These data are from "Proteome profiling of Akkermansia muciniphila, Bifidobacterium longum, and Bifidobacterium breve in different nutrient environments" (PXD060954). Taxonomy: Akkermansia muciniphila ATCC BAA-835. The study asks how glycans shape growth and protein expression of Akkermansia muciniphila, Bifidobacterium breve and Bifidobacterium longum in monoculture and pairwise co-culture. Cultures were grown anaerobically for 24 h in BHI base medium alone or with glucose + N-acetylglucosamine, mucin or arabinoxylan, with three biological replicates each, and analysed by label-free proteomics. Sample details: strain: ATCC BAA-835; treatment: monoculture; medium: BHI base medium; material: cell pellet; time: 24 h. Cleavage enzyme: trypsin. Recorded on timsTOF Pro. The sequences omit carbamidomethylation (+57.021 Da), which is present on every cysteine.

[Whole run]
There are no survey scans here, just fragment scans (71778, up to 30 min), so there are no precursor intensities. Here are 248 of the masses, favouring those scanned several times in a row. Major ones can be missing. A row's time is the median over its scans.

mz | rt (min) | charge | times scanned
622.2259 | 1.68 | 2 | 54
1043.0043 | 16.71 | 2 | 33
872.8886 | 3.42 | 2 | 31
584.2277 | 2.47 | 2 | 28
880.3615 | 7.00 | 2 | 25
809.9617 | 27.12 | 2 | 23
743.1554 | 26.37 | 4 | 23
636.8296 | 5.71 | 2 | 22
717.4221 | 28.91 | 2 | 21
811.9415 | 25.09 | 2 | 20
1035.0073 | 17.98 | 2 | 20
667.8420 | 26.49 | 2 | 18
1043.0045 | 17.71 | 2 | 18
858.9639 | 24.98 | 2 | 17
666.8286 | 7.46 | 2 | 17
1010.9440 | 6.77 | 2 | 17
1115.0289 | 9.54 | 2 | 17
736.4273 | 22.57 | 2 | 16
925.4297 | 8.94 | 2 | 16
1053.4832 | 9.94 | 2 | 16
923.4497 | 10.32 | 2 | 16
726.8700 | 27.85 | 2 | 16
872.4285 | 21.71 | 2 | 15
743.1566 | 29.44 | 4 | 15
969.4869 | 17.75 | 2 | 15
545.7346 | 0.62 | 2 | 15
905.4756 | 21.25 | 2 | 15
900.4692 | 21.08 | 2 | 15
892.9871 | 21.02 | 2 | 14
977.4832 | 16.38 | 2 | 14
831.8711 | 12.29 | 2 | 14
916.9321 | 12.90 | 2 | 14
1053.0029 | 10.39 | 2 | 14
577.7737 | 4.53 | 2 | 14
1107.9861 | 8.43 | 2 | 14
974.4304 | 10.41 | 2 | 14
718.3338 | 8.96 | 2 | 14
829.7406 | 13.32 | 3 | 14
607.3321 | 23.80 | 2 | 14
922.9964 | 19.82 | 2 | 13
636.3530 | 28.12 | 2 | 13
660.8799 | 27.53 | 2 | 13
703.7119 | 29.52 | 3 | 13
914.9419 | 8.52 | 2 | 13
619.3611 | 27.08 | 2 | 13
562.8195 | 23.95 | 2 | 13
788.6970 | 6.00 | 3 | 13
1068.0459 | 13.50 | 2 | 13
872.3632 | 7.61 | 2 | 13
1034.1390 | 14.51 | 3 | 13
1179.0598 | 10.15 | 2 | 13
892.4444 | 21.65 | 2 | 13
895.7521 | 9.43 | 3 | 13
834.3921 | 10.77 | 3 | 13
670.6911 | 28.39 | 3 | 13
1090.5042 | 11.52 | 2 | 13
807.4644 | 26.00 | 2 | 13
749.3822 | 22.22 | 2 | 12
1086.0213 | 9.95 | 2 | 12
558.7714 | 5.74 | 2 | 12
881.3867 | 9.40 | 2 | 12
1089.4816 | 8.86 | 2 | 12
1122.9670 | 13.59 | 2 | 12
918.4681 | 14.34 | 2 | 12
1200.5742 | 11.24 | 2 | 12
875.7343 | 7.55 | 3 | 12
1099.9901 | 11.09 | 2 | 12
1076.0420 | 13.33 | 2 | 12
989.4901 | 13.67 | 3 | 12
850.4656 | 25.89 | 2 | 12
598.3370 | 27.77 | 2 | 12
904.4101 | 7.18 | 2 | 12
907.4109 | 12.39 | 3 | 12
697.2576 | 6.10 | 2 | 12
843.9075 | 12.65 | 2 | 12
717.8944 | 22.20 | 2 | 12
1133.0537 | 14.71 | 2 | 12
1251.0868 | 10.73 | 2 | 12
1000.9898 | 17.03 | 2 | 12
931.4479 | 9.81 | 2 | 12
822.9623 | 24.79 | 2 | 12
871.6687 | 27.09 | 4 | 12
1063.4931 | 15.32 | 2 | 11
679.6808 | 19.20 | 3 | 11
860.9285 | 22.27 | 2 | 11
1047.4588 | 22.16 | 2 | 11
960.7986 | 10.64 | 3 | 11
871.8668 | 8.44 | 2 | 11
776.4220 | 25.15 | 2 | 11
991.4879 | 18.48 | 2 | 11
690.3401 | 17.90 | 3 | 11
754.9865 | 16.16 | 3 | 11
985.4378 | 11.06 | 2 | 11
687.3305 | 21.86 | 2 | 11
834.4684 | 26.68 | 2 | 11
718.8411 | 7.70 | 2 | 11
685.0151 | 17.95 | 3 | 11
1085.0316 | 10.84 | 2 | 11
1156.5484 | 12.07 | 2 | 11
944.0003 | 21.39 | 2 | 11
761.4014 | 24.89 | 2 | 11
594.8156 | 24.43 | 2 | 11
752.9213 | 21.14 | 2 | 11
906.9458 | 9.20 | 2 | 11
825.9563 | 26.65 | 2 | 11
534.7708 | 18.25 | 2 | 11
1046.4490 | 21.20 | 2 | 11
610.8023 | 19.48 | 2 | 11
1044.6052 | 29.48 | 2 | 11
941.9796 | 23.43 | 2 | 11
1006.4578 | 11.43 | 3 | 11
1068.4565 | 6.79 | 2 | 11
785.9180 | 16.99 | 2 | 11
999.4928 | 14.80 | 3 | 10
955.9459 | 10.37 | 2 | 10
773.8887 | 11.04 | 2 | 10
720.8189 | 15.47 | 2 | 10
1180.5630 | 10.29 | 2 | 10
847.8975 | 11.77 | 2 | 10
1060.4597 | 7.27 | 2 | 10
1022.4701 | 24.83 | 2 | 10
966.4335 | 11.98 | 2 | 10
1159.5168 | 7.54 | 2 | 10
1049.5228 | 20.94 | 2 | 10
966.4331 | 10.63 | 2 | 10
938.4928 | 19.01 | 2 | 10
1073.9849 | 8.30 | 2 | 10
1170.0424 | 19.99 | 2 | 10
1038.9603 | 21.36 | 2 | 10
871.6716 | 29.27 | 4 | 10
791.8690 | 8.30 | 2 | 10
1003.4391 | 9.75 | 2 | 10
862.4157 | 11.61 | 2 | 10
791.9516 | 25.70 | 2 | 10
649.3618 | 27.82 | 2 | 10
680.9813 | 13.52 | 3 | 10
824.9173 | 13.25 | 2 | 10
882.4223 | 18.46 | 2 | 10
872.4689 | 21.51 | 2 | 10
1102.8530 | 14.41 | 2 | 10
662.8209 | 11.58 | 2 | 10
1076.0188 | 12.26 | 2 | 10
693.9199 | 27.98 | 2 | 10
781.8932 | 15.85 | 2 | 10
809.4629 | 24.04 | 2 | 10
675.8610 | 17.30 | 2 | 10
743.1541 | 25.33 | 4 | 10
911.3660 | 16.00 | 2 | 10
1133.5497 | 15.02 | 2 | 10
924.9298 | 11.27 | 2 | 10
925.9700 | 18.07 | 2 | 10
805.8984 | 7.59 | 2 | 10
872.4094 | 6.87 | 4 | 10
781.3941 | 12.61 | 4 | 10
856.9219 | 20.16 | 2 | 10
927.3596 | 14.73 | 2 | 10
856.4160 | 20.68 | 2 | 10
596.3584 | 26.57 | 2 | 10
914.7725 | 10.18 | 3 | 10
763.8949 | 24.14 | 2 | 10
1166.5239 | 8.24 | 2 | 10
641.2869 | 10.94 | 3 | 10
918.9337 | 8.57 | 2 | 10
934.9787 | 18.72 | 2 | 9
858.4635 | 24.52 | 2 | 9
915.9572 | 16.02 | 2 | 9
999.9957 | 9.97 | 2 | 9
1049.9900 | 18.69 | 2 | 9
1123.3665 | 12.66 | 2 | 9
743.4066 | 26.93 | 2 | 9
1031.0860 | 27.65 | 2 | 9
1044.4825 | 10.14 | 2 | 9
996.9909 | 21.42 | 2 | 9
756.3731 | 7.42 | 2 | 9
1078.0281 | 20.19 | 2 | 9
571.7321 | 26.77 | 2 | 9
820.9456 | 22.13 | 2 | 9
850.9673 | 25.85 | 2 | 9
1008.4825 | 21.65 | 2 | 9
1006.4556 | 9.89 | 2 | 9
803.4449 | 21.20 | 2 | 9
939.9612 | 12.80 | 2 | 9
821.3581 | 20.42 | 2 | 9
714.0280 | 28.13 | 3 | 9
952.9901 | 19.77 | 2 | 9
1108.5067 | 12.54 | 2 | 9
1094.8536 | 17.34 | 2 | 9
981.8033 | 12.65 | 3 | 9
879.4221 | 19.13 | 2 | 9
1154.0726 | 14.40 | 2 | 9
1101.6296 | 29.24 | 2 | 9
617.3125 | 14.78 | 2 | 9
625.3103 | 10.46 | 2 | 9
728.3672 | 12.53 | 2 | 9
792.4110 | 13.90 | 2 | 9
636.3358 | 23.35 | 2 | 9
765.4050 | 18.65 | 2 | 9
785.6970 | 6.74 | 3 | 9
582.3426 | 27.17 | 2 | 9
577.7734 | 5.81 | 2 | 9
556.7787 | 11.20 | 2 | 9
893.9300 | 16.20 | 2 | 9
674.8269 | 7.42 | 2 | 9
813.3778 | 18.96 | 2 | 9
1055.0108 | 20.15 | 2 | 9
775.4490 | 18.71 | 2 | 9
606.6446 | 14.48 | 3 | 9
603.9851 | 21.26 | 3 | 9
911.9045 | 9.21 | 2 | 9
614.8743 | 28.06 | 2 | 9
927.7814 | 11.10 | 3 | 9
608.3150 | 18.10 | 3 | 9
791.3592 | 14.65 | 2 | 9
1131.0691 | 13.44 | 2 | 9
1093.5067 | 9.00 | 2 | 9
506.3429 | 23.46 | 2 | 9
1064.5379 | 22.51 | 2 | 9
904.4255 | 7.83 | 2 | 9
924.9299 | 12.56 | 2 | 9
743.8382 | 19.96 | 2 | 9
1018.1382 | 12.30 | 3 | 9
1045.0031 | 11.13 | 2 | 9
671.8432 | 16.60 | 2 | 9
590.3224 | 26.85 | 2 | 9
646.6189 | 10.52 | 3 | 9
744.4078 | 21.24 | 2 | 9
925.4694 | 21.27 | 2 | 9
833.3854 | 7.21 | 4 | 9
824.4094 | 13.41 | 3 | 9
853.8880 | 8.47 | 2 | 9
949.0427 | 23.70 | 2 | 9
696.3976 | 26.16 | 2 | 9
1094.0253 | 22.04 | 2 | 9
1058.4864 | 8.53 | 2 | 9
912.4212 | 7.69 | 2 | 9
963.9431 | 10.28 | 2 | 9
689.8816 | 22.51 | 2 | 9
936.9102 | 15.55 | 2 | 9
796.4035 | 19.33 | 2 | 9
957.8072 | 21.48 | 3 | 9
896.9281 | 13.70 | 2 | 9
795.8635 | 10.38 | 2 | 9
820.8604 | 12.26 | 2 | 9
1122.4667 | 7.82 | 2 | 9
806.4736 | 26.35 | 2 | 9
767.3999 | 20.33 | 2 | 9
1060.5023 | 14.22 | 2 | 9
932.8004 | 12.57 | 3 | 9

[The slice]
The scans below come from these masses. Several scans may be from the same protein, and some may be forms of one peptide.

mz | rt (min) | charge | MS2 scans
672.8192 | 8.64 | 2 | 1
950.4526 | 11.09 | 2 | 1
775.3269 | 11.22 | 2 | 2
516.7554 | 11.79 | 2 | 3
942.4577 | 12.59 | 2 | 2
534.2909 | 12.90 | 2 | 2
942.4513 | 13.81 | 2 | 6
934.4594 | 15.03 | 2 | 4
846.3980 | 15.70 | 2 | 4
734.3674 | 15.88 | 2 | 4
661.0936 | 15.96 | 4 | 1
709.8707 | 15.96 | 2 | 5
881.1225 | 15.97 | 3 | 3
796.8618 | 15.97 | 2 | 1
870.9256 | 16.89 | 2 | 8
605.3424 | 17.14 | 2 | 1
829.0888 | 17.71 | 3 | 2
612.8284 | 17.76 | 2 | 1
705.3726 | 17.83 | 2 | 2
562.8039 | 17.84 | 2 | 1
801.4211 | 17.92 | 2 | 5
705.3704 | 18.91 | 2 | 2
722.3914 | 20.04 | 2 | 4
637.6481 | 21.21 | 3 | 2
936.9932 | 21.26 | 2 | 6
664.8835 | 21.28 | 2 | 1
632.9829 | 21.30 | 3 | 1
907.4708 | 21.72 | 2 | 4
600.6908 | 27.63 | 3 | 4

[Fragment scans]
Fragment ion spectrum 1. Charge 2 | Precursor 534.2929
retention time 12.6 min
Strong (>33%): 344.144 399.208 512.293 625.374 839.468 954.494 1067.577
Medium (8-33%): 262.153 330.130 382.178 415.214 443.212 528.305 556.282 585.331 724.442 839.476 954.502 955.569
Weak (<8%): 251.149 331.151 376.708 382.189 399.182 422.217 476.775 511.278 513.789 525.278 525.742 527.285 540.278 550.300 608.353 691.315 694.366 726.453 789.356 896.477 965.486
What each peak is:
| m/z | ion |
|---|---|
| 262.153 | y2+ |
| 399.208 | y3+ |
| 512.293 | y4+ |
| 625.374 | y5+ |
| 724.442 | y6+ |
| 839.476 | y7+ |
| 954.502 | y8+ |
| 344.144 | b3+ |
| 443.212 | b4+ |
| 382.178 | y3-NH3+ |
| 608.353 | y5-NH3+ |
| 415.214 | a4+ |
| 1067.577 | p+ |
| 251.149 | LH internal |
| 330.130 | DDV internal |
Candidate sequences: {"LDDVILHSR": "very high"}
Protein: Polymer-forming cytoskeletal protein (Amuc_1453, B2UL02)

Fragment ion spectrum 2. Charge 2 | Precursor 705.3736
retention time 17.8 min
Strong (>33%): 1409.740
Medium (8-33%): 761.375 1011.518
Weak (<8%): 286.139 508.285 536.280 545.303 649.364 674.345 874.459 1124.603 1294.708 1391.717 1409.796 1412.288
What each peak is:
| m/z | ion |
|---|---|
| 545.303 | y5+ |
| 674.345 | y6+ |
| 761.375 | y7+ |
| 874.459 | y8+ |
| 1011.518 | y9+ |
| 1124.603 | y10+ |
| 1294.708 | y12+ |
| 286.139 | b3+ |
| 536.280 | b5+ |
| 649.364 | b6+ |
| 508.285 | a5+ |
| 1409.740 | p+ |
Candidate sequences: {"DGLIHISELAEGR": "very high"}
Protein: Polyribonucleotide nucleotidyltransferase (pnp, B2UNA9)

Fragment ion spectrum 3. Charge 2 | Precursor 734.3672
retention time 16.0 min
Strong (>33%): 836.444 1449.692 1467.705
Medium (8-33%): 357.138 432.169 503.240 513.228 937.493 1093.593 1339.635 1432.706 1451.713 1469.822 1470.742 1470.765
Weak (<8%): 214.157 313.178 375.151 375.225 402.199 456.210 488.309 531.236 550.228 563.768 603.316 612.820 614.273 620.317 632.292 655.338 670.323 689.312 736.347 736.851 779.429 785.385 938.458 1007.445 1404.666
What each peak is:
| m/z | ion |
|---|---|
| 375.225 | y3+ |
| 488.309 | y4+ |
| 779.429 | y6+ |
| 836.444 | y7+ |
| 937.493 | y8+ |
| 1093.593 | y10+ |
| 655.338 | y12++ |
| 375.151 | b4+ |
| 432.169 | b5+ |
| 531.236 | b6+ |
| 632.292 | b7+ |
| 689.312 | b8+ |
| 603.316 | y11-NH3++ |
| 357.138 | b4-H2O+ |
| 513.228 | b6-H2O+ |
| 614.273 | b7-H2O+ |
Candidate sequences: {"GTSEGVTGYQLDLK": "very high"}
Protein: Polyribonucleotide nucleotidyltransferase (pnp, B2UNA9)

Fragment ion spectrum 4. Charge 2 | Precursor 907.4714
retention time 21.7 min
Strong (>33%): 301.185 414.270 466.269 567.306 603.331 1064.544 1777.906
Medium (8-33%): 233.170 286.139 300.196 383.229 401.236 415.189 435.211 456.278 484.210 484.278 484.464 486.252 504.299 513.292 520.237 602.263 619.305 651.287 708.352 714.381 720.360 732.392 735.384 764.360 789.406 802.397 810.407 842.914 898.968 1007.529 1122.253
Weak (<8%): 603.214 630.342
What each peak is:
| m/z | ion |
|---|---|
| 301.185 | y3+ |
| 414.270 | y4+ |
| 789.406 | y7+ |
| 1007.529 | y9+ |
| 1064.544 | y10+ |
| 300.196 | b3+ |
| 401.236 | b4+ |
| 603.331 | b6+ |
| 383.229 | b4-H2O+ |
| 484.278 | b5-H2O+ |
| 732.392 | b7-H2O+ |
| 898.968 | p-NH3++ |
Candidate sequences: {"IVSTTTFGAFM[Oxidation]EVLPGK": "very high"}
Protein: Polyribonucleotide nucleotidyltransferase (pnp, B2UNA9)

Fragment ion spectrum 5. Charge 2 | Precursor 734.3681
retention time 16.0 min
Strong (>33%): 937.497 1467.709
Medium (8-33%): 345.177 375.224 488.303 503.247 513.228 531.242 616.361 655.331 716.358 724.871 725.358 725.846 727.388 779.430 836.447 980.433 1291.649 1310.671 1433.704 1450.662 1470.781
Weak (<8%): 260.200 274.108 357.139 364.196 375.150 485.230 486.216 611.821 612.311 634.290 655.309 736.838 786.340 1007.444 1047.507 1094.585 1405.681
Same precursor as scan 3 and at about the same time. Recurring here: that scan's b4+, b6+, y3+, y4+, y6+, y7+, y8+ and y12++.
What each peak is:
| m/z | ion |
|---|---|
| 260.200 | y2+ |
| 375.224 | y3+ |
| 488.303 | y4+ |
| 616.361 | y5+ |
| 779.430 | y6+ |
| 836.447 | y7+ |
| 937.497 | y8+ |
| 611.821 | y11++ |
| 655.331 | y12++ |
| 375.150 | b4+ |
| 531.242 | b6+ |
| 980.433 | b10+ |
| 1291.649 | y12-H2O+ |
| 357.139 | b4-H2O+ |
| 513.228 | b6-H2O+ |
| 503.247 | a6+ |
| 725.358 | p-H2O++ |
| 725.846 | p-NH3++ |
Candidate sequences: {"GTSEGVTGYQLDLK": "very high"}
Protein: Polyribonucleotide nucleotidyltransferase (pnp, B2UNA9)

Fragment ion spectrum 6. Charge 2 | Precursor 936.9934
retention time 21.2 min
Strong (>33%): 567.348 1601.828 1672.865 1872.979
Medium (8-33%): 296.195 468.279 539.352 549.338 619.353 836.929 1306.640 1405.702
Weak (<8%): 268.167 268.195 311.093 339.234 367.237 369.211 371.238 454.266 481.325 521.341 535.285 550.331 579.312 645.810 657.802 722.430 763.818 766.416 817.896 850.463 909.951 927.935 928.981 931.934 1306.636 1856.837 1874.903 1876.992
What each peak is:
| m/z | ion |
|---|---|
| 619.353 | y5+ |
| 766.416 | y6+ |
| 1306.640 | y11+ |
| 1405.702 | y12+ |
| 1601.828 | y14+ |
| 1672.865 | y15+ |
| 836.929 | y15++ |
| 369.211 | b4+ |
| 468.279 | b5+ |
| 567.348 | b6+ |
| 850.463 | b9+ |
| 549.338 | b6-H2O+ |
| 539.352 | a6+ |
| 1872.979 | p+ |
| 296.195 | PVV internal |
| 579.312 | PVVPGE internal |
Candidate sequences: {"SIAPVVPGEQEFPYAIR": "very high"}
Protein: Polyribonucleotide nucleotidyltransferase (pnp, B2UNA9)

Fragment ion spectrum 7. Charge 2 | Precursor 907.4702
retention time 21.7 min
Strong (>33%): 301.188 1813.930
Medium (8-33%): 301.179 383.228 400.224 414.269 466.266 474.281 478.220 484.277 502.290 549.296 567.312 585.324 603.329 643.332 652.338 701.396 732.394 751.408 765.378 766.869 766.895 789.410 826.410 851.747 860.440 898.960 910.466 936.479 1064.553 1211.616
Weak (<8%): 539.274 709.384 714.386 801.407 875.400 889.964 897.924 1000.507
The same precursor as scan 4 and at about the same time. Recurring here: scan 4's b6+, y3+, y4+, y7+ and y10+.
What each peak is:
| m/z | ion |
|---|---|
| 301.188 | y3+ |
| 414.269 | y4+ |
| 789.410 | y7+ |
| 936.479 | y8+ |
| 1064.553 | y10+ |
| 1211.616 | y11+ |
| 801.407 | y15++ |
| 502.290 | b5+ |
| 603.329 | b6+ |
| 383.228 | b4-H2O+ |
| 484.277 | b5-H2O+ |
| 585.324 | b6-H2O+ |
| 732.394 | b7-H2O+ |
| 860.440 | b9-H2O+ |
| 898.960 | p-NH3++ |
Candidate sequences: {"IVSTTTFGAFM[Oxidation]EVLPGK": "very high"}
Protein: Polyribonucleotide nucleotidyltransferase (pnp, B2UNA9)

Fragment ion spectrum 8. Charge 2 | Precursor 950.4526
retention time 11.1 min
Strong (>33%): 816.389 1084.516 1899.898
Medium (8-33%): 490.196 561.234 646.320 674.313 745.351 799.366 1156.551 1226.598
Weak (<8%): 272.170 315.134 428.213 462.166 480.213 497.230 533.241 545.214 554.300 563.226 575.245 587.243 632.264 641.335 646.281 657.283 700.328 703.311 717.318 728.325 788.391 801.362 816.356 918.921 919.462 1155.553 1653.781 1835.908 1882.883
What each peak is:
| m/z | ion |
|---|---|
| 272.170 | y2+ |
| 554.300 | y5+ |
| 641.335 | y6+ |
| 1084.516 | y10+ |
| 1155.553 | y11+ |
| 1226.598 | y12+ |
| 1653.781 | y16+ |
| 490.196 | b4+ |
| 561.234 | b5+ |
| 674.313 | b6+ |
| 745.351 | b7+ |
| 816.389 | b8+ |
| 497.230 | b5-CH4SO+ |
| 657.283 | b6-NH3+ |
| 728.325 | b7-NH3+ |
| 799.366 | b8-NH3+ |
| 533.241 | a5+ |
| 646.320 | a6+ |
| 788.391 | a8+ |
| 1899.898 | p+ |
| 428.213 | NEAI internal |
| 462.166 | M[Oxidation]NEA internal |
Candidate sequences: {"VM[Oxidation]NEAIAAPAQM[Oxidation]SPNAPR": "very high"}
Protein: Polyribonucleotide nucleotidyltransferase (pnp, B2UNA9)

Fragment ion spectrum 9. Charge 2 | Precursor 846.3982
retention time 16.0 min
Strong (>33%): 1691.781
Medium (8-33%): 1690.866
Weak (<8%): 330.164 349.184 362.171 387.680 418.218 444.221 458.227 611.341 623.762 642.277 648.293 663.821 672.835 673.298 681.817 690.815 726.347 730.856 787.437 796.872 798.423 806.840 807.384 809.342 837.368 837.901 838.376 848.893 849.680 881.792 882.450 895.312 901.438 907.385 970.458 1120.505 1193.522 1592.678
What each peak is:
| m/z | ion |
|---|---|
| 611.341 | y5+ |
| 1120.505 | y9+ |
| 681.817 | y11++ |
| 796.872 | y13++ |
| 330.164 | b3+ |
| 458.227 | b4+ |
| 648.293 | b11++ |
| 673.298 | y11-NH3++ |
| 837.901 | p-NH3++ |
| 1691.781 | p+ |
Candidate sequences: {"VTEQNDQHEITSYK": "moderate"}
Protein: Polyribonucleotide nucleotidyltransferase (pnp, B2UNA9), if the peptide is right

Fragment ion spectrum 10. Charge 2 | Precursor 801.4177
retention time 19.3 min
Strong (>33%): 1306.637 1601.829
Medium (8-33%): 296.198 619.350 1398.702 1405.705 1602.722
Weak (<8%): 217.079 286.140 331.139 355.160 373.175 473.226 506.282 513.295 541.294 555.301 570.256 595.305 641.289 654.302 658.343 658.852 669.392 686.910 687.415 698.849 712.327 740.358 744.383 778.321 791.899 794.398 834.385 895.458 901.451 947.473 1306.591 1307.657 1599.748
What each peak is:
| m/z | ion |
|---|---|
| 619.350 | y5+ |
| 895.458 | y7+ |
| 1306.637 | y11+ |
| 1405.705 | y12+ |
| 296.198 | b3+ |
| 744.383 | y13-NH3++ |
| 1601.829 | p+ |
Candidate sequences: {"PVVPGEQEFPYAIR": "low"}
Protein: Polyribonucleotide nucleotidyltransferase (pnp, B2UNA9), if the peptide is right

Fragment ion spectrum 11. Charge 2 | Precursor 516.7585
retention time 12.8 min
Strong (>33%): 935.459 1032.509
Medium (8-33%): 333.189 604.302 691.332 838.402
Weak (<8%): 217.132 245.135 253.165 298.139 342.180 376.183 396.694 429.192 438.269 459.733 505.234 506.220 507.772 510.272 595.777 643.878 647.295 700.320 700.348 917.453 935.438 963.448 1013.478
What each peak is:
| m/z | ion |
|---|---|
| 333.189 | y3+ |
| 505.234 | y5+ |
| 604.302 | y6+ |
| 691.332 | y7+ |
| 838.402 | y8+ |
| 935.459 | y9+ |
| 342.180 | b3+ |
| 700.320 | b7+ |
| 917.453 | y9-H2O+ |
| 510.272 | b5-H2O+ |
| 1032.509 | p+ |
Candidate sequences: {"PPFSVGDTGR": "very high"}
Protein: Polyribonucleotide nucleotidyltransferase (pnp, B2UNA9)

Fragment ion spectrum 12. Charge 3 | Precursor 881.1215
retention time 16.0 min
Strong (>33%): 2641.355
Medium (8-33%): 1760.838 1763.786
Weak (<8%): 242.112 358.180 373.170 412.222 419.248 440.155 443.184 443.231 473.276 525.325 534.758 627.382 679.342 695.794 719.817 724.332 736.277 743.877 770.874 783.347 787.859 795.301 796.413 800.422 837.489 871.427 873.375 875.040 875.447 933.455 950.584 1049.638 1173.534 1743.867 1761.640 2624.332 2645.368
What each peak is:
| m/z | ion |
|---|---|
| 837.489 | b9+ |
| 419.248 | b9++ |
| 1049.638 | b11+ |
| 525.325 | b11++ |
| 787.859 | y13-H2O++ |
| 875.447 | p-NH3+++ |
| 2641.355 | p+ |
Candidate sequences: {"RPVAGISVGLVTEQNDQHEITSYK": "low"}
Protein: Polyribonucleotide nucleotidyltransferase (pnp, B2UNA9), if the peptide is right

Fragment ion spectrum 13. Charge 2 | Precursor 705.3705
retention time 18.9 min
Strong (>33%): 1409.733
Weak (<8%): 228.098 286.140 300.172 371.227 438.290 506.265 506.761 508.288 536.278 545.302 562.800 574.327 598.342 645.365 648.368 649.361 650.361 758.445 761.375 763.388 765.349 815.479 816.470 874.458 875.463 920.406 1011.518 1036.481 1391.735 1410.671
The same precursor as scan 2. Recurring here: that scan's b3+, b5+, b6+, y5+, y7+, y8+ and y9+.
What each peak is:
| m/z | ion |
|---|---|
| 545.302 | y5+ |
| 761.375 | y7+ |
| 874.458 | y8+ |
| 1011.518 | y9+ |
| 506.265 | y9++ |
| 562.800 | y10++ |
| 286.140 | b3+ |
| 536.278 | b5+ |
| 649.361 | b6+ |
| 508.288 | a5+ |
| 1409.733 | p+ |
| 875.463 | y8+ 13C |
Candidate sequences: {"DGLIHISELAEGR": "high"}
Protein: Polyribonucleotide nucleotidyltransferase (pnp, B2UNA9)

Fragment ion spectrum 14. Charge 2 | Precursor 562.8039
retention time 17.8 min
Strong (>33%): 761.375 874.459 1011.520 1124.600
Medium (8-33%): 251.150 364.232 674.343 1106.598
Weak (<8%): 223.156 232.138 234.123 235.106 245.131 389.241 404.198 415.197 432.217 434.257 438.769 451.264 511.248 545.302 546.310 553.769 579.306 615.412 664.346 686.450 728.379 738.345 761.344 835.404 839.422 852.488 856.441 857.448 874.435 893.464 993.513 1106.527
Relative to scan 13, this peptide measures about 285.13 Da lighter. Recurring here: scan 13's y5+, y7+, y8+ and y9+. Moved by the same mass: scan 13's b5+ to 251.150 (b2+ here), b6+ to 364.232 (b3+ here).
What each peak is:
| m/z | ion |
|---|---|
| 232.138 | y2+ |
| 432.217 | y4+ |
| 545.302 | y5+ |
| 674.343 | y6+ |
| 761.375 | y7+ |
| 874.459 | y8+ |
| 1011.520 | y9+ |
| 251.150 | b2+ |
| 364.232 | b3+ |
| 451.264 | b4+ |
| 893.464 | b8+ |
| 856.441 | y8-H2O+ |
| 993.513 | y9-H2O+ |
| 223.156 | a2+ |
| 1124.600 | p+ |
Candidate sequences: {"IHISELAEGR": "very high"}
Protein: Polyribonucleotide nucleotidyltransferase (pnp, B2UNA9)

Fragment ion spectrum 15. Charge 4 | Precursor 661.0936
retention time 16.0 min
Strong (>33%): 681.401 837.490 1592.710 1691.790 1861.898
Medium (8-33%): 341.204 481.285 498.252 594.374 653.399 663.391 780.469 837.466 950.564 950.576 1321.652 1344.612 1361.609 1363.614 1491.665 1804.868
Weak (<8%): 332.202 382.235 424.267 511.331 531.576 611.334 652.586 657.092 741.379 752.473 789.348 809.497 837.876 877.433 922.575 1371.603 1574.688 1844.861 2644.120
What each peak is:
| m/z | ion |
|---|---|
| 498.252 | y4+ |
| 611.334 | y5+ |
| 877.433 | y7+ |
| 1491.665 | y12+ |
| 1592.710 | y13+ |
| 531.576 | y13+++ |
| 1691.790 | y14+ |
| 1804.868 | y15+ |
| 1861.898 | y16+ |
| 424.267 | b4+ |
| 481.285 | b5+ |
| 594.374 | b6+ |
| 681.401 | b7+ |
| 341.204 | b7++ |
| 780.469 | b8+ |
| 837.490 | b9+ |
| 950.576 | b10+ |
| 1344.612 | y11-H2O+ |
| 1574.688 | y13-H2O+ |
| 837.876 | y14-NH3++ |
| 1844.861 | y16-NH3+ |
| 663.391 | b7-H2O+ |
| 332.202 | b7-H2O++ |
| 752.473 | a8+ |
| 809.497 | a9+ |
| 922.575 | a10+ |
Candidate sequences: {"RPVAGISVGLVTEQNDQHEITSYK": "very high"}
Protein: Polyribonucleotide nucleotidyltransferase (pnp, B2UNA9)

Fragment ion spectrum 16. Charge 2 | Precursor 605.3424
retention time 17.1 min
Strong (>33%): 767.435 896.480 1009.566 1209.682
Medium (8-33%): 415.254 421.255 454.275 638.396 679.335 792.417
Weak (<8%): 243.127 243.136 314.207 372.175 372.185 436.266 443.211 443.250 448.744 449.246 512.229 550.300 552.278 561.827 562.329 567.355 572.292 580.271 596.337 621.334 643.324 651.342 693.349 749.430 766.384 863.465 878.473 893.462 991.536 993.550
What each peak is:
| m/z | ion |
|---|---|
| 454.275 | y4+ |
| 567.355 | y5+ |
| 638.396 | y6+ |
| 767.435 | y7+ |
| 896.480 | y8+ |
| 448.744 | y8++ |
| 1009.566 | y9+ |
| 561.827 | y10++ |
| 314.207 | b3+ |
| 443.250 | b4+ |
| 572.292 | b5+ |
| 643.324 | b6+ |
| 893.462 | b8+ |
| 436.266 | y4-H2O+ |
| 749.430 | y7-H2O+ |
| 878.473 | y8-H2O+ |
| 415.254 | a4+ |
| 596.337 | p-H2O++ |
| 1209.682 | p+ |
| 372.175 | LEE internal |
| 421.255 | AIHV internal |
| 443.211 | LEEA internal |
Candidate sequences: {"SILEEAIHVAK": "very high"}
Protein: Polyribonucleotide nucleotidyltransferase (pnp, B2UNA9)

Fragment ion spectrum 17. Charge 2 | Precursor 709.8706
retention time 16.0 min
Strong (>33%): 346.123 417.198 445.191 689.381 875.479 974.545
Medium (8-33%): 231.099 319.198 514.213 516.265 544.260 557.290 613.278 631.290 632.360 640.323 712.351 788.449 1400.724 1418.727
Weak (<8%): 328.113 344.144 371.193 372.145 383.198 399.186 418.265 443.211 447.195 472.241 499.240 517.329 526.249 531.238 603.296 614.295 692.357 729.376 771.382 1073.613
What each peak is:
| m/z | ion |
|---|---|
| 319.198 | y3+ |
| 418.265 | y4+ |
| 517.329 | y5+ |
| 632.360 | y6+ |
| 689.381 | y7+ |
| 788.449 | y8+ |
| 875.479 | y9+ |
| 974.545 | y10+ |
| 1073.613 | y11+ |
| 231.099 | b2+ |
| 346.123 | b3+ |
| 445.191 | b4+ |
| 544.260 | b5+ |
| 631.290 | b6+ |
| 328.113 | b3-H2O+ |
| 526.249 | b5-H2O+ |
| 613.278 | b6-H2O+ |
| 712.351 | b7-H2O+ |
| 417.198 | a4+ |
| 516.265 | a5+ |
| 603.296 | a6+ |
| 1418.727 | p+ |
| 344.144 | EDV internal |
| 371.193 | VGDV internal |
| 443.211 | EDVV internal |
Candidate sequences: {"TEDVVSVGDVVTAK": "very high"}
Protein: Polyribonucleotide nucleotidyltransferase (pnp, B2UNA9)

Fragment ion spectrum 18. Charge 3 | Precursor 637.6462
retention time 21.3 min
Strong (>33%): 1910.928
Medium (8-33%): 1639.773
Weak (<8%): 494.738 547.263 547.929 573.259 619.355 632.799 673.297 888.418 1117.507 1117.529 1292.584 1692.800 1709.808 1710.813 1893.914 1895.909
What each peak is:
| m/z | ion |
|---|---|
| 619.355 | y5+ |
| 1639.773 | y14+ |
| 547.263 | y14+++ |
| 1710.813 | y15+ |
| 888.418 | b9+ |
| 1292.584 | b12+ |
| 1692.800 | y15-H2O+ |
| 1910.928 | p+ |
Candidate sequences: {"SIAPVVPGEQEFPYAIR + a calcium ion in place of two protons (+37.947 Da) (site open)": "low"}
Protein: Polyribonucleotide nucleotidyltransferase (pnp, B2UNA9), if the peptide is right

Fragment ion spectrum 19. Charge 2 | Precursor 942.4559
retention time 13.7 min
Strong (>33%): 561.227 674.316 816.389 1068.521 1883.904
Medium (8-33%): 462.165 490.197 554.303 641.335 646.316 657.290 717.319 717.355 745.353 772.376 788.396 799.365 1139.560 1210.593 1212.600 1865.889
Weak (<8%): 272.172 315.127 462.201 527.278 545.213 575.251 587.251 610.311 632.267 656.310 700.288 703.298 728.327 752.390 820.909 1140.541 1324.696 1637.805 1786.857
Relative to scan 8, the neutral mass is about 15.99 Da lighter. Recurring here: scan 8's b4+, b5+, b6+, b7+, b8+, y2+, y5+ and y6+. Shifted by that mass: that scan's y10+ to 1068.521, y11+ to 1139.560, y12+ to 1210.593, y16+ to 1637.805.
What each peak is:
| m/z | ion |
|---|---|
| 272.172 | y2+ |
| 554.303 | y5+ |
| 641.335 | y6+ |
| 772.376 | y7+ |
| 1068.521 | y10+ |
| 1139.560 | y11+ |
| 1210.593 | y12+ |
| 1637.805 | y16+ |
| 490.197 | b4+ |
| 561.227 | b5+ |
| 674.316 | b6+ |
| 745.353 | b7+ |
| 816.389 | b8+ |
| 656.310 | b6-H2O+ |
| 657.290 | b6-NH3+ |
| 728.327 | b7-NH3+ |
| 752.390 | b8-CH4SO+ |
| 799.365 | b8-NH3+ |
| 462.201 | a4+ |
| 646.316 | a6+ |
| 717.355 | a7+ |
| 788.396 | a8+ |
| 1883.904 | p+ |
| 315.127 | NEA internal |
| 462.165 | M[Oxidation]NEA internal |
Candidate sequences: {"VM[Oxidation]NEAIAAPAQMSPNAPR": "very high"}
Protein: Polyribonucleotide nucleotidyltransferase (pnp, B2UNA9)

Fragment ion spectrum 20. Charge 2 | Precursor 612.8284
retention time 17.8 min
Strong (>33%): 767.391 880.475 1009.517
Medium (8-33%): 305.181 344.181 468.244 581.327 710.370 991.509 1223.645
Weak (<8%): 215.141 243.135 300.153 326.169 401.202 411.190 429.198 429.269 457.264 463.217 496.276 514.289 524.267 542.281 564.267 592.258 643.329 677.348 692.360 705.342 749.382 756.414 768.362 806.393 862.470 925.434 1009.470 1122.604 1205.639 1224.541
What each peak is:
| m/z | ion |
|---|---|
| 305.181 | y3+ |
| 468.244 | y4+ |
| 581.327 | y5+ |
| 710.370 | y6+ |
| 767.391 | y7+ |
| 880.475 | y8+ |
| 1009.517 | y9+ |
| 1122.604 | y10+ |
| 215.141 | b2+ |
| 344.181 | b3+ |
| 457.264 | b4+ |
| 514.289 | b5+ |
| 643.329 | b6+ |
| 756.414 | b7+ |
| 692.360 | y6-H2O+ |
| 749.382 | y7-H2O+ |
| 862.470 | y8-H2O+ |
| 991.509 | y9-H2O+ |
| 326.169 | b3-H2O+ |
| 496.276 | b5-H2O+ |
| 429.269 | a4+ |
| 1223.645 | p+ |
| 243.135 | IE internal |
| 300.153 | EIG internal |
| 429.198 | EIGE internal |
| 463.217 | GELY internal |
Candidate sequences: {"TIEIGELYTGK via the M+1 peak": "very high"}
Protein: Polyribonucleotide nucleotidyltransferase (pnp, B2UNA9)

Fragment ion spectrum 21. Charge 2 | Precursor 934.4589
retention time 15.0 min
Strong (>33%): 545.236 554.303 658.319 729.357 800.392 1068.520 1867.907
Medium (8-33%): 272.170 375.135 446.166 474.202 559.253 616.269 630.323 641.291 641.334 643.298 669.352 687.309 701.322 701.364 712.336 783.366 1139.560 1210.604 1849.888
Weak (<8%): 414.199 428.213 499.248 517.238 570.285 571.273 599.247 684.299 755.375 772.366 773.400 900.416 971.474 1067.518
Against scan 19, this peptide measures about 15.99 Da lighter. Shared peaks include that scan's y2+, y5+, y6+, y7+, y10+, y11+ and y12+. Moved by the same mass: scan 19's b4+ to 474.202, b5+ to 545.236, b6+ to 658.319, b7+ to 729.357, b8+ to 800.392.
What each peak is:
| m/z | ion |
|---|---|
| 272.170 | y2+ |
| 554.303 | y5+ |
| 641.334 | y6+ |
| 772.366 | y7+ |
| 971.474 | y9+ |
| 1068.520 | y10+ |
| 1139.560 | y11+ |
| 570.285 | y11++ |
| 1210.604 | y12+ |
| 474.202 | b4+ |
| 545.236 | b5+ |
| 658.319 | b6+ |
| 729.357 | b7+ |
| 800.392 | b8+ |
| 641.291 | b6-NH3+ |
| 712.336 | b7-NH3+ |
| 783.366 | b8-NH3+ |
| 517.238 | a5+ |
| 630.323 | a6+ |
| 701.364 | a7+ |
| 1867.907 | p+ |
| 428.213 | NEAI internal |
| 446.166 | MNEA internal |
Candidate sequences: {"VMNEAIAAPAQMSPNAPR": "very high"}
Protein: Polyribonucleotide nucleotidyltransferase (pnp, B2UNA9)

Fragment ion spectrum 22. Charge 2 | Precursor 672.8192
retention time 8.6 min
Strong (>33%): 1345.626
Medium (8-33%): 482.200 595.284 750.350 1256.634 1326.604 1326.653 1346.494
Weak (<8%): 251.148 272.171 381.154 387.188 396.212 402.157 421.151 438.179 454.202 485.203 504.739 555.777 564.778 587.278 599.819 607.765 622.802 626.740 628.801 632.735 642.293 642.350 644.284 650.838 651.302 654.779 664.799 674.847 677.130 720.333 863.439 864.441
What each peak is:
| m/z | ion |
|---|---|
| 750.350 | y7+ |
| 863.439 | y8+ |
| 564.778 | y10++ |
| 482.200 | b4+ |
| 595.284 | b5+ |
| 555.777 | y10-H2O++ |
| 454.202 | a4+ |
Candidate sequences: {"TDQHISGSICAR": "moderate"}
Protein: Polymer-forming cytoskeletal protein (Amuc_1453, B2UL02), if the peptide is right

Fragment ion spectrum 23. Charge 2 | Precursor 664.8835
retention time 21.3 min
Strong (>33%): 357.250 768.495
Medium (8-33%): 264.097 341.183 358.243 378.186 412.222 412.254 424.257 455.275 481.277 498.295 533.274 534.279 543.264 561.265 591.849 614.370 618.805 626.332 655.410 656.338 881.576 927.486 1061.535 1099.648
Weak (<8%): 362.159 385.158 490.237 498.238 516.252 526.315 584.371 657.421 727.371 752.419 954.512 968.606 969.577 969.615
What each peak is:
| m/z | ion |
|---|---|
| 357.250 | y3+ |
| 584.371 | y6+ |
| 655.410 | y7+ |
| 768.495 | y8+ |
| 881.576 | y9+ |
| 968.606 | y10+ |
| 1099.648 | y11+ |
| 561.265 | b6+ |
| 591.849 | y12-H2O++ |
| 543.264 | b6-H2O+ |
| 656.338 | b7-H2O+ |
| 727.371 | b8-H2O+ |
| 954.512 | b11-H2O+ |
| 533.274 | a6+ |
| 969.615 | y10+ 13C |
Candidate sequences: {"AGTMSLLAAGVPLK": "very high"}
Protein: Polyribonucleotide nucleotidyltransferase (pnp, B2UNA9)

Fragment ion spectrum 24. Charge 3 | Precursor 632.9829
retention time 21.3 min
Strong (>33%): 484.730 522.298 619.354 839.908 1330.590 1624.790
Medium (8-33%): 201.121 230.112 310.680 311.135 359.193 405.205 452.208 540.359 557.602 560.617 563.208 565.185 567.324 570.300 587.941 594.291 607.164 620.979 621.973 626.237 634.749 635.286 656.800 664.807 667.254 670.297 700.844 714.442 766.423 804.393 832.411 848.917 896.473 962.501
What each peak is:
| m/z | ion |
|---|---|
| 522.298 | y4+ |
| 619.354 | y5+ |
| 766.423 | y6+ |
| 1330.590 | y11+ |
| 848.917 | y15++ |
| 201.121 | b2+ |
| 656.800 | y11-H2O++ |
| 804.393 | y14-H2O++ |
| 839.908 | y15-H2O++ |
Candidate sequences: {"SIAPVVPGEQEFPYAIR, carrying an aluminium ion in place of three protons (+23.958 Da) at an undetermined site": "low"}
Protein: Polyribonucleotide nucleotidyltransferase (pnp, B2UNA9), if the peptide is right

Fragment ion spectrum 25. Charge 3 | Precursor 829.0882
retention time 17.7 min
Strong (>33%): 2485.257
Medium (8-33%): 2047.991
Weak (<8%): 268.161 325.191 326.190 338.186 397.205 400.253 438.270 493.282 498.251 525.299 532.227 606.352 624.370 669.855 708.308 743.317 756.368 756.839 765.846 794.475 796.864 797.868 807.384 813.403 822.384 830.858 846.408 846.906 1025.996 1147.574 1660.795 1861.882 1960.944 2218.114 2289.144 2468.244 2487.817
Compared with scan 15, the neutral mass is about 156.10 Da lighter. Recurring here: scan 15's y4+ and y16+. Moved by the same mass: that scan's b4+ to 268.161 (b3+ here), b5+ to 325.191 (b4+ here), b6+ to 438.270 (b5+ here), b7+ to 525.299 (b6+ here), b8+ to 624.370 (b7+ here).
What each peak is:
| m/z | ion |
|---|---|
| 397.205 | y3+ |
| 498.251 | y4+ |
| 796.864 | y13++ |
| 846.408 | y14++ |
| 1861.882 | y16+ |
| 1960.944 | y17+ |
| 2047.991 | y18+ |
| 2218.114 | y20+ |
| 2289.144 | y21+ |
| 268.161 | b3+ |
| 325.191 | b4+ |
| 438.270 | b5+ |
| 525.299 | b6+ |
| 624.370 | b7+ |
| 794.475 | b9+ |
| 606.352 | b7-H2O+ |
| 2485.257 | p+ |
| 846.906 | y14++ 13C |
Candidate sequences: {"PVAGISVGLVTEQNDQHEITSYK": "high"}
Protein: Polyribonucleotide nucleotidyltransferase (pnp, B2UNA9)

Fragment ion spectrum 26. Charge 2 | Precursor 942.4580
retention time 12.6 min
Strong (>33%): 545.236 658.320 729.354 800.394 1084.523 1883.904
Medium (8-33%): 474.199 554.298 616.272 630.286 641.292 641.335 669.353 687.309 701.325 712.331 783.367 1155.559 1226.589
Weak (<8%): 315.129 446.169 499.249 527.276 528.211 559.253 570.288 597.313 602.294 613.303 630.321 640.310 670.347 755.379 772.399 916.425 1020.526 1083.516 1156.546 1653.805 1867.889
Against scan 8, the neutral mass is about 15.99 Da lighter. Shared peaks include that scan's y5+, y6+, y10+, y11+, y12+ and y16+. Shifted by that mass: that scan's b4+ to 474.199, b5+ to 545.236, b6+ to 658.320, b7+ to 729.354, b8+ to 800.394.
What each peak is:
| m/z | ion |
|---|---|
| 554.298 | y5+ |
| 641.335 | y6+ |
| 916.425 | y8+ |
| 1084.523 | y10+ |
| 1155.559 | y11+ |
| 1226.589 | y12+ |
| 670.347 | y13++ |
| 1653.805 | y16+ |
| 474.199 | b4+ |
| 545.236 | b5+ |
| 658.320 | b6+ |
| 729.354 | b7+ |
| 800.394 | b8+ |
| 528.211 | b5-NH3+ |
| 640.310 | b6-H2O+ |
| 641.292 | b6-NH3+ |
| 712.331 | b7-NH3+ |
| 783.367 | b8-NH3+ |
| 630.321 | a6+ |
| 772.399 | a8+ |
| 1883.904 | p+ |
| 315.129 | NEA internal |
| 446.169 | MNEA internal |
Candidate sequences: {"VMNEAIAAPAQM[Oxidation]SPNAPR": "very high"}
Protein: Polyribonucleotide nucleotidyltransferase (pnp, B2UNA9)

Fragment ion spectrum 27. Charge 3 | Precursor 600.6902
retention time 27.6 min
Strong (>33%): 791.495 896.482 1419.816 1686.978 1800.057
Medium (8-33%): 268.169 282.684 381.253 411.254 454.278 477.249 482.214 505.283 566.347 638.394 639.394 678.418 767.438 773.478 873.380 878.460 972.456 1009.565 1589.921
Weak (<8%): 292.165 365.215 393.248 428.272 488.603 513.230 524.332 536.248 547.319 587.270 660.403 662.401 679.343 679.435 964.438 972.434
Against scan 16, this peptide measures about 590.38 Da heavier. Recurring here: scan 16's y4+, y6+, y7+, y8+ and y9+.
What each peak is:
| m/z | ion |
|---|---|
| 454.278 | y4+ |
| 638.394 | y6+ |
| 767.438 | y7+ |
| 896.482 | y8+ |
| 1009.565 | y9+ |
| 505.283 | y9++ |
| 1419.816 | y13+ |
| 1589.921 | y15+ |
| 1686.978 | y16+ |
| 268.169 | b3+ |
| 381.253 | b4+ |
| 678.418 | b7+ |
| 791.495 | b8+ |
| 878.460 | y8-H2O+ |
| 660.403 | b7-H2O+ |
| 1800.057 | p+ |
| 365.215 | PGIP internal |
Candidate sequences: {"LPGIPLSILEEAIHVAK": "very high"}
Protein: Polyribonucleotide nucleotidyltransferase (pnp, B2UNA9)

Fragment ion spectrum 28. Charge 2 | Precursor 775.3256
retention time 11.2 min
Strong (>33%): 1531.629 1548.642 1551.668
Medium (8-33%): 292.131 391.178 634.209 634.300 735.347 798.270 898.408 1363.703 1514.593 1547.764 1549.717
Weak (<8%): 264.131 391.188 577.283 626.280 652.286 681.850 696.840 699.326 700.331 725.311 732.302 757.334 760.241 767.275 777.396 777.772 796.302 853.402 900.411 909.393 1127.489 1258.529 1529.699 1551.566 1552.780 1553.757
What each peak is:
| m/z | ion |
|---|---|
| 391.178 | y3+ |
| 577.283 | y5+ |
| 634.300 | y6+ |
| 735.347 | y7+ |
| 898.408 | y8+ |
| 1127.489 | y10+ |
| 1258.529 | y11+ |
| 292.131 | b2+ |
| 798.270 | b6-NH3+ |
| 264.131 | a2+ |
Candidate sequences: {"QYMDNYTGSVN[Deamidated]EK": "high"}
Protein: Polyribonucleotide nucleotidyltransferase (pnp, B2UNA9)

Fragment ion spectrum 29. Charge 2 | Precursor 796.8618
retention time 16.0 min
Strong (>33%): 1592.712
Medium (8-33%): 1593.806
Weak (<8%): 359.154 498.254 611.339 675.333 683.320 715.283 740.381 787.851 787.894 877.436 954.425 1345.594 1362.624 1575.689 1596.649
Compared with scan 15, the neutral mass is about 1048.64 Da lighter. The peaks in common include that scan's y4+, y5+ and y7+.
What each peak is:
| m/z | ion |
|---|---|
| 498.254 | y4+ |
| 611.339 | y5+ |
| 740.381 | y6+ |
| 877.436 | y7+ |
| 1362.624 | y11+ |
| 359.154 | b3+ |
| 1345.594 | y11-NH3+ |
| 787.851 | p-H2O++ |
| 1592.712 | p+ |
Candidate sequences: {"TEQNDQHEITSYK": "high"}
Protein: Polyribonucleotide nucleotidyltransferase (pnp, B2UNA9)

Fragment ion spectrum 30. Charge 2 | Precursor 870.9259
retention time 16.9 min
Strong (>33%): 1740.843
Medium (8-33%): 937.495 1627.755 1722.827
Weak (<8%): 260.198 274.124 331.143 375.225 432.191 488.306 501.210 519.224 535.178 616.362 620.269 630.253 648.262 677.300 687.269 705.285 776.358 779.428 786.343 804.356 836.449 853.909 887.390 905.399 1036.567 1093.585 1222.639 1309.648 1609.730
Relative to scan 5, the neutral mass is about 273.12 Da heavier. Recurring here: that scan's y2+, y3+, y4+, y5+, y6+, y7+ and y8+. Moved by the same mass: scan 5's b4+ to 648.262 (b6+ here), b6+ to 804.356 (b8+ here).
What each peak is:
| m/z | ion |
|---|---|
| 260.198 | y2+ |
| 375.225 | y3+ |
| 488.306 | y4+ |
| 616.362 | y5+ |
| 779.428 | y6+ |
| 836.449 | y7+ |
| 937.495 | y8+ |
| 1036.567 | y9+ |
| 1093.585 | y10+ |
| 1222.639 | y11+ |
| 1309.648 | y12+ |
| 1627.755 | y15+ |
| 274.124 | b2+ |
| 331.143 | b3+ |
| 432.191 | b4+ |
| 519.224 | b5+ |
| 648.262 | b6+ |
| 705.285 | b7+ |
| 804.356 | b8+ |
| 905.399 | b9+ |
| 1609.730 | y15-H2O+ |
| 501.210 | b5-H2O+ |
| 630.253 | b6-H2O+ |
| 687.269 | b7-H2O+ |
| 786.343 | b8-H2O+ |
| 887.390 | b9-H2O+ |
| 620.269 | a6+ |
| 776.358 | a8+ |
| 1740.843 | p+ |
Candidate sequences: {"LCGTSEGVTGYQLDLK": "very high"}
Protein: Polyribonucleotide nucleotidyltransferase (pnp, B2UNA9)

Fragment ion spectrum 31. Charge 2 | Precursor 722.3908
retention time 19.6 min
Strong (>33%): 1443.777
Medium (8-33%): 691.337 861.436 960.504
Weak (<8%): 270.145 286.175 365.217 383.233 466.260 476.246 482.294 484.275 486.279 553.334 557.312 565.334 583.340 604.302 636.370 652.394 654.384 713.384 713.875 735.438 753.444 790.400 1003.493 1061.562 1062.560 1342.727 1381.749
What each peak is: no ion series assigned
Candidate sequences: none found

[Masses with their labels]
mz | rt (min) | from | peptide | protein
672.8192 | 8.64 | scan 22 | TDQHISGSICAR (uncertain) | Polymer-forming cytoskeletal protein (B2UL02), if the peptide is right
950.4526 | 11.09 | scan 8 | VM[Oxidation]NEAIAAPAQM[Oxidation]SPNAPR | pnp
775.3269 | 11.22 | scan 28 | QYMDNYTGSVN[Deamidated]EK | pnp
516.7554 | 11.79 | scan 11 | PPFSVGDTGR | pnp
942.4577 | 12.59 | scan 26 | VMNEAIAAPAQM[Oxidation]SPNAPR | pnp
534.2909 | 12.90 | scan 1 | LDDVILHSR | Polymer-forming cytoskeletal protein (B2UL02)
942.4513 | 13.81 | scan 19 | VM[Oxidation]NEAIAAPAQMSPNAPR | pnp
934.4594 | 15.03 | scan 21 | VMNEAIAAPAQMSPNAPR | pnp
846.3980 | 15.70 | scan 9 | VTEQNDQHEITSYK (uncertain) | pnp, if the peptide is right
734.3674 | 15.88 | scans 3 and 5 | GTSEGVTGYQLDLK | pnp
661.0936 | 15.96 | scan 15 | RPVAGISVGLVTEQNDQHEITSYK | pnp
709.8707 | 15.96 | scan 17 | TEDVVSVGDVVTAK | pnp
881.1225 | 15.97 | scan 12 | RPVAGISVGLVTEQNDQHEITSYK (uncertain) | pnp, if the peptide is right
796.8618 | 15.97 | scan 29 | TEQNDQHEITSYK | pnp
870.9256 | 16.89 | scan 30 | LCGTSEGVTGYQLDLK | pnp
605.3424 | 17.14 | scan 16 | SILEEAIHVAK | pnp
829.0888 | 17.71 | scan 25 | PVAGISVGLVTEQNDQHEITSYK | pnp
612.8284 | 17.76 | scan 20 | TIEIGELYTGK via the M+1 peak | pnp
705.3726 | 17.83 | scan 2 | DGLIHISELAEGR | pnp
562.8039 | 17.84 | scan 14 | IHISELAEGR | pnp
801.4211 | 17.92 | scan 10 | PVVPGEQEFPYAIR (only a guess) | pnp, if the peptide is right
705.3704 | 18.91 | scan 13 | DGLIHISELAEGR | pnp
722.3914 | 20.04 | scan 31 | unknown | -
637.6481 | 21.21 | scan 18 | SIAPVVPGEQEFPYAIR, carrying a calcium ion in place of two protons (+37.947 Da) at an undetermined site (only a guess) | pnp, if the peptide is right
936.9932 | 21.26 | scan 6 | SIAPVVPGEQEFPYAIR | pnp
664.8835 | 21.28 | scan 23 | AGTMSLLAAGVPLK | pnp
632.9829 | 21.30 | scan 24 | SIAPVVPGEQEFPYAIR plus an aluminium ion in place of three protons (+23.958 Da), site not determined (only a guess) | pnp, if the peptide is right
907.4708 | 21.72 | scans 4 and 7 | IVSTTTFGAFM[Oxidation]EVLPGK | pnp
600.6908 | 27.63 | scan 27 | LPGIPLSILEEAIHVAK | pnp

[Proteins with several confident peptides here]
- Scans 2, 3, 4, 5, 6, 7, 8, 11, 13, 14, 15, 16, 17, 19, 20, 21, 23, 25, 26, 27, 28, 29 and 30: 17 peptides of Polyribonucleotide nucleotidyltransferase (pnp, B2UNA9). These scans cover residues 363-375, 384-393, 411-427, 446-483, 502-534, 543-560, 624-664 and 668-681 of its 714 residues. Scans 9, 10, 12, 18 and 24 may belong here too.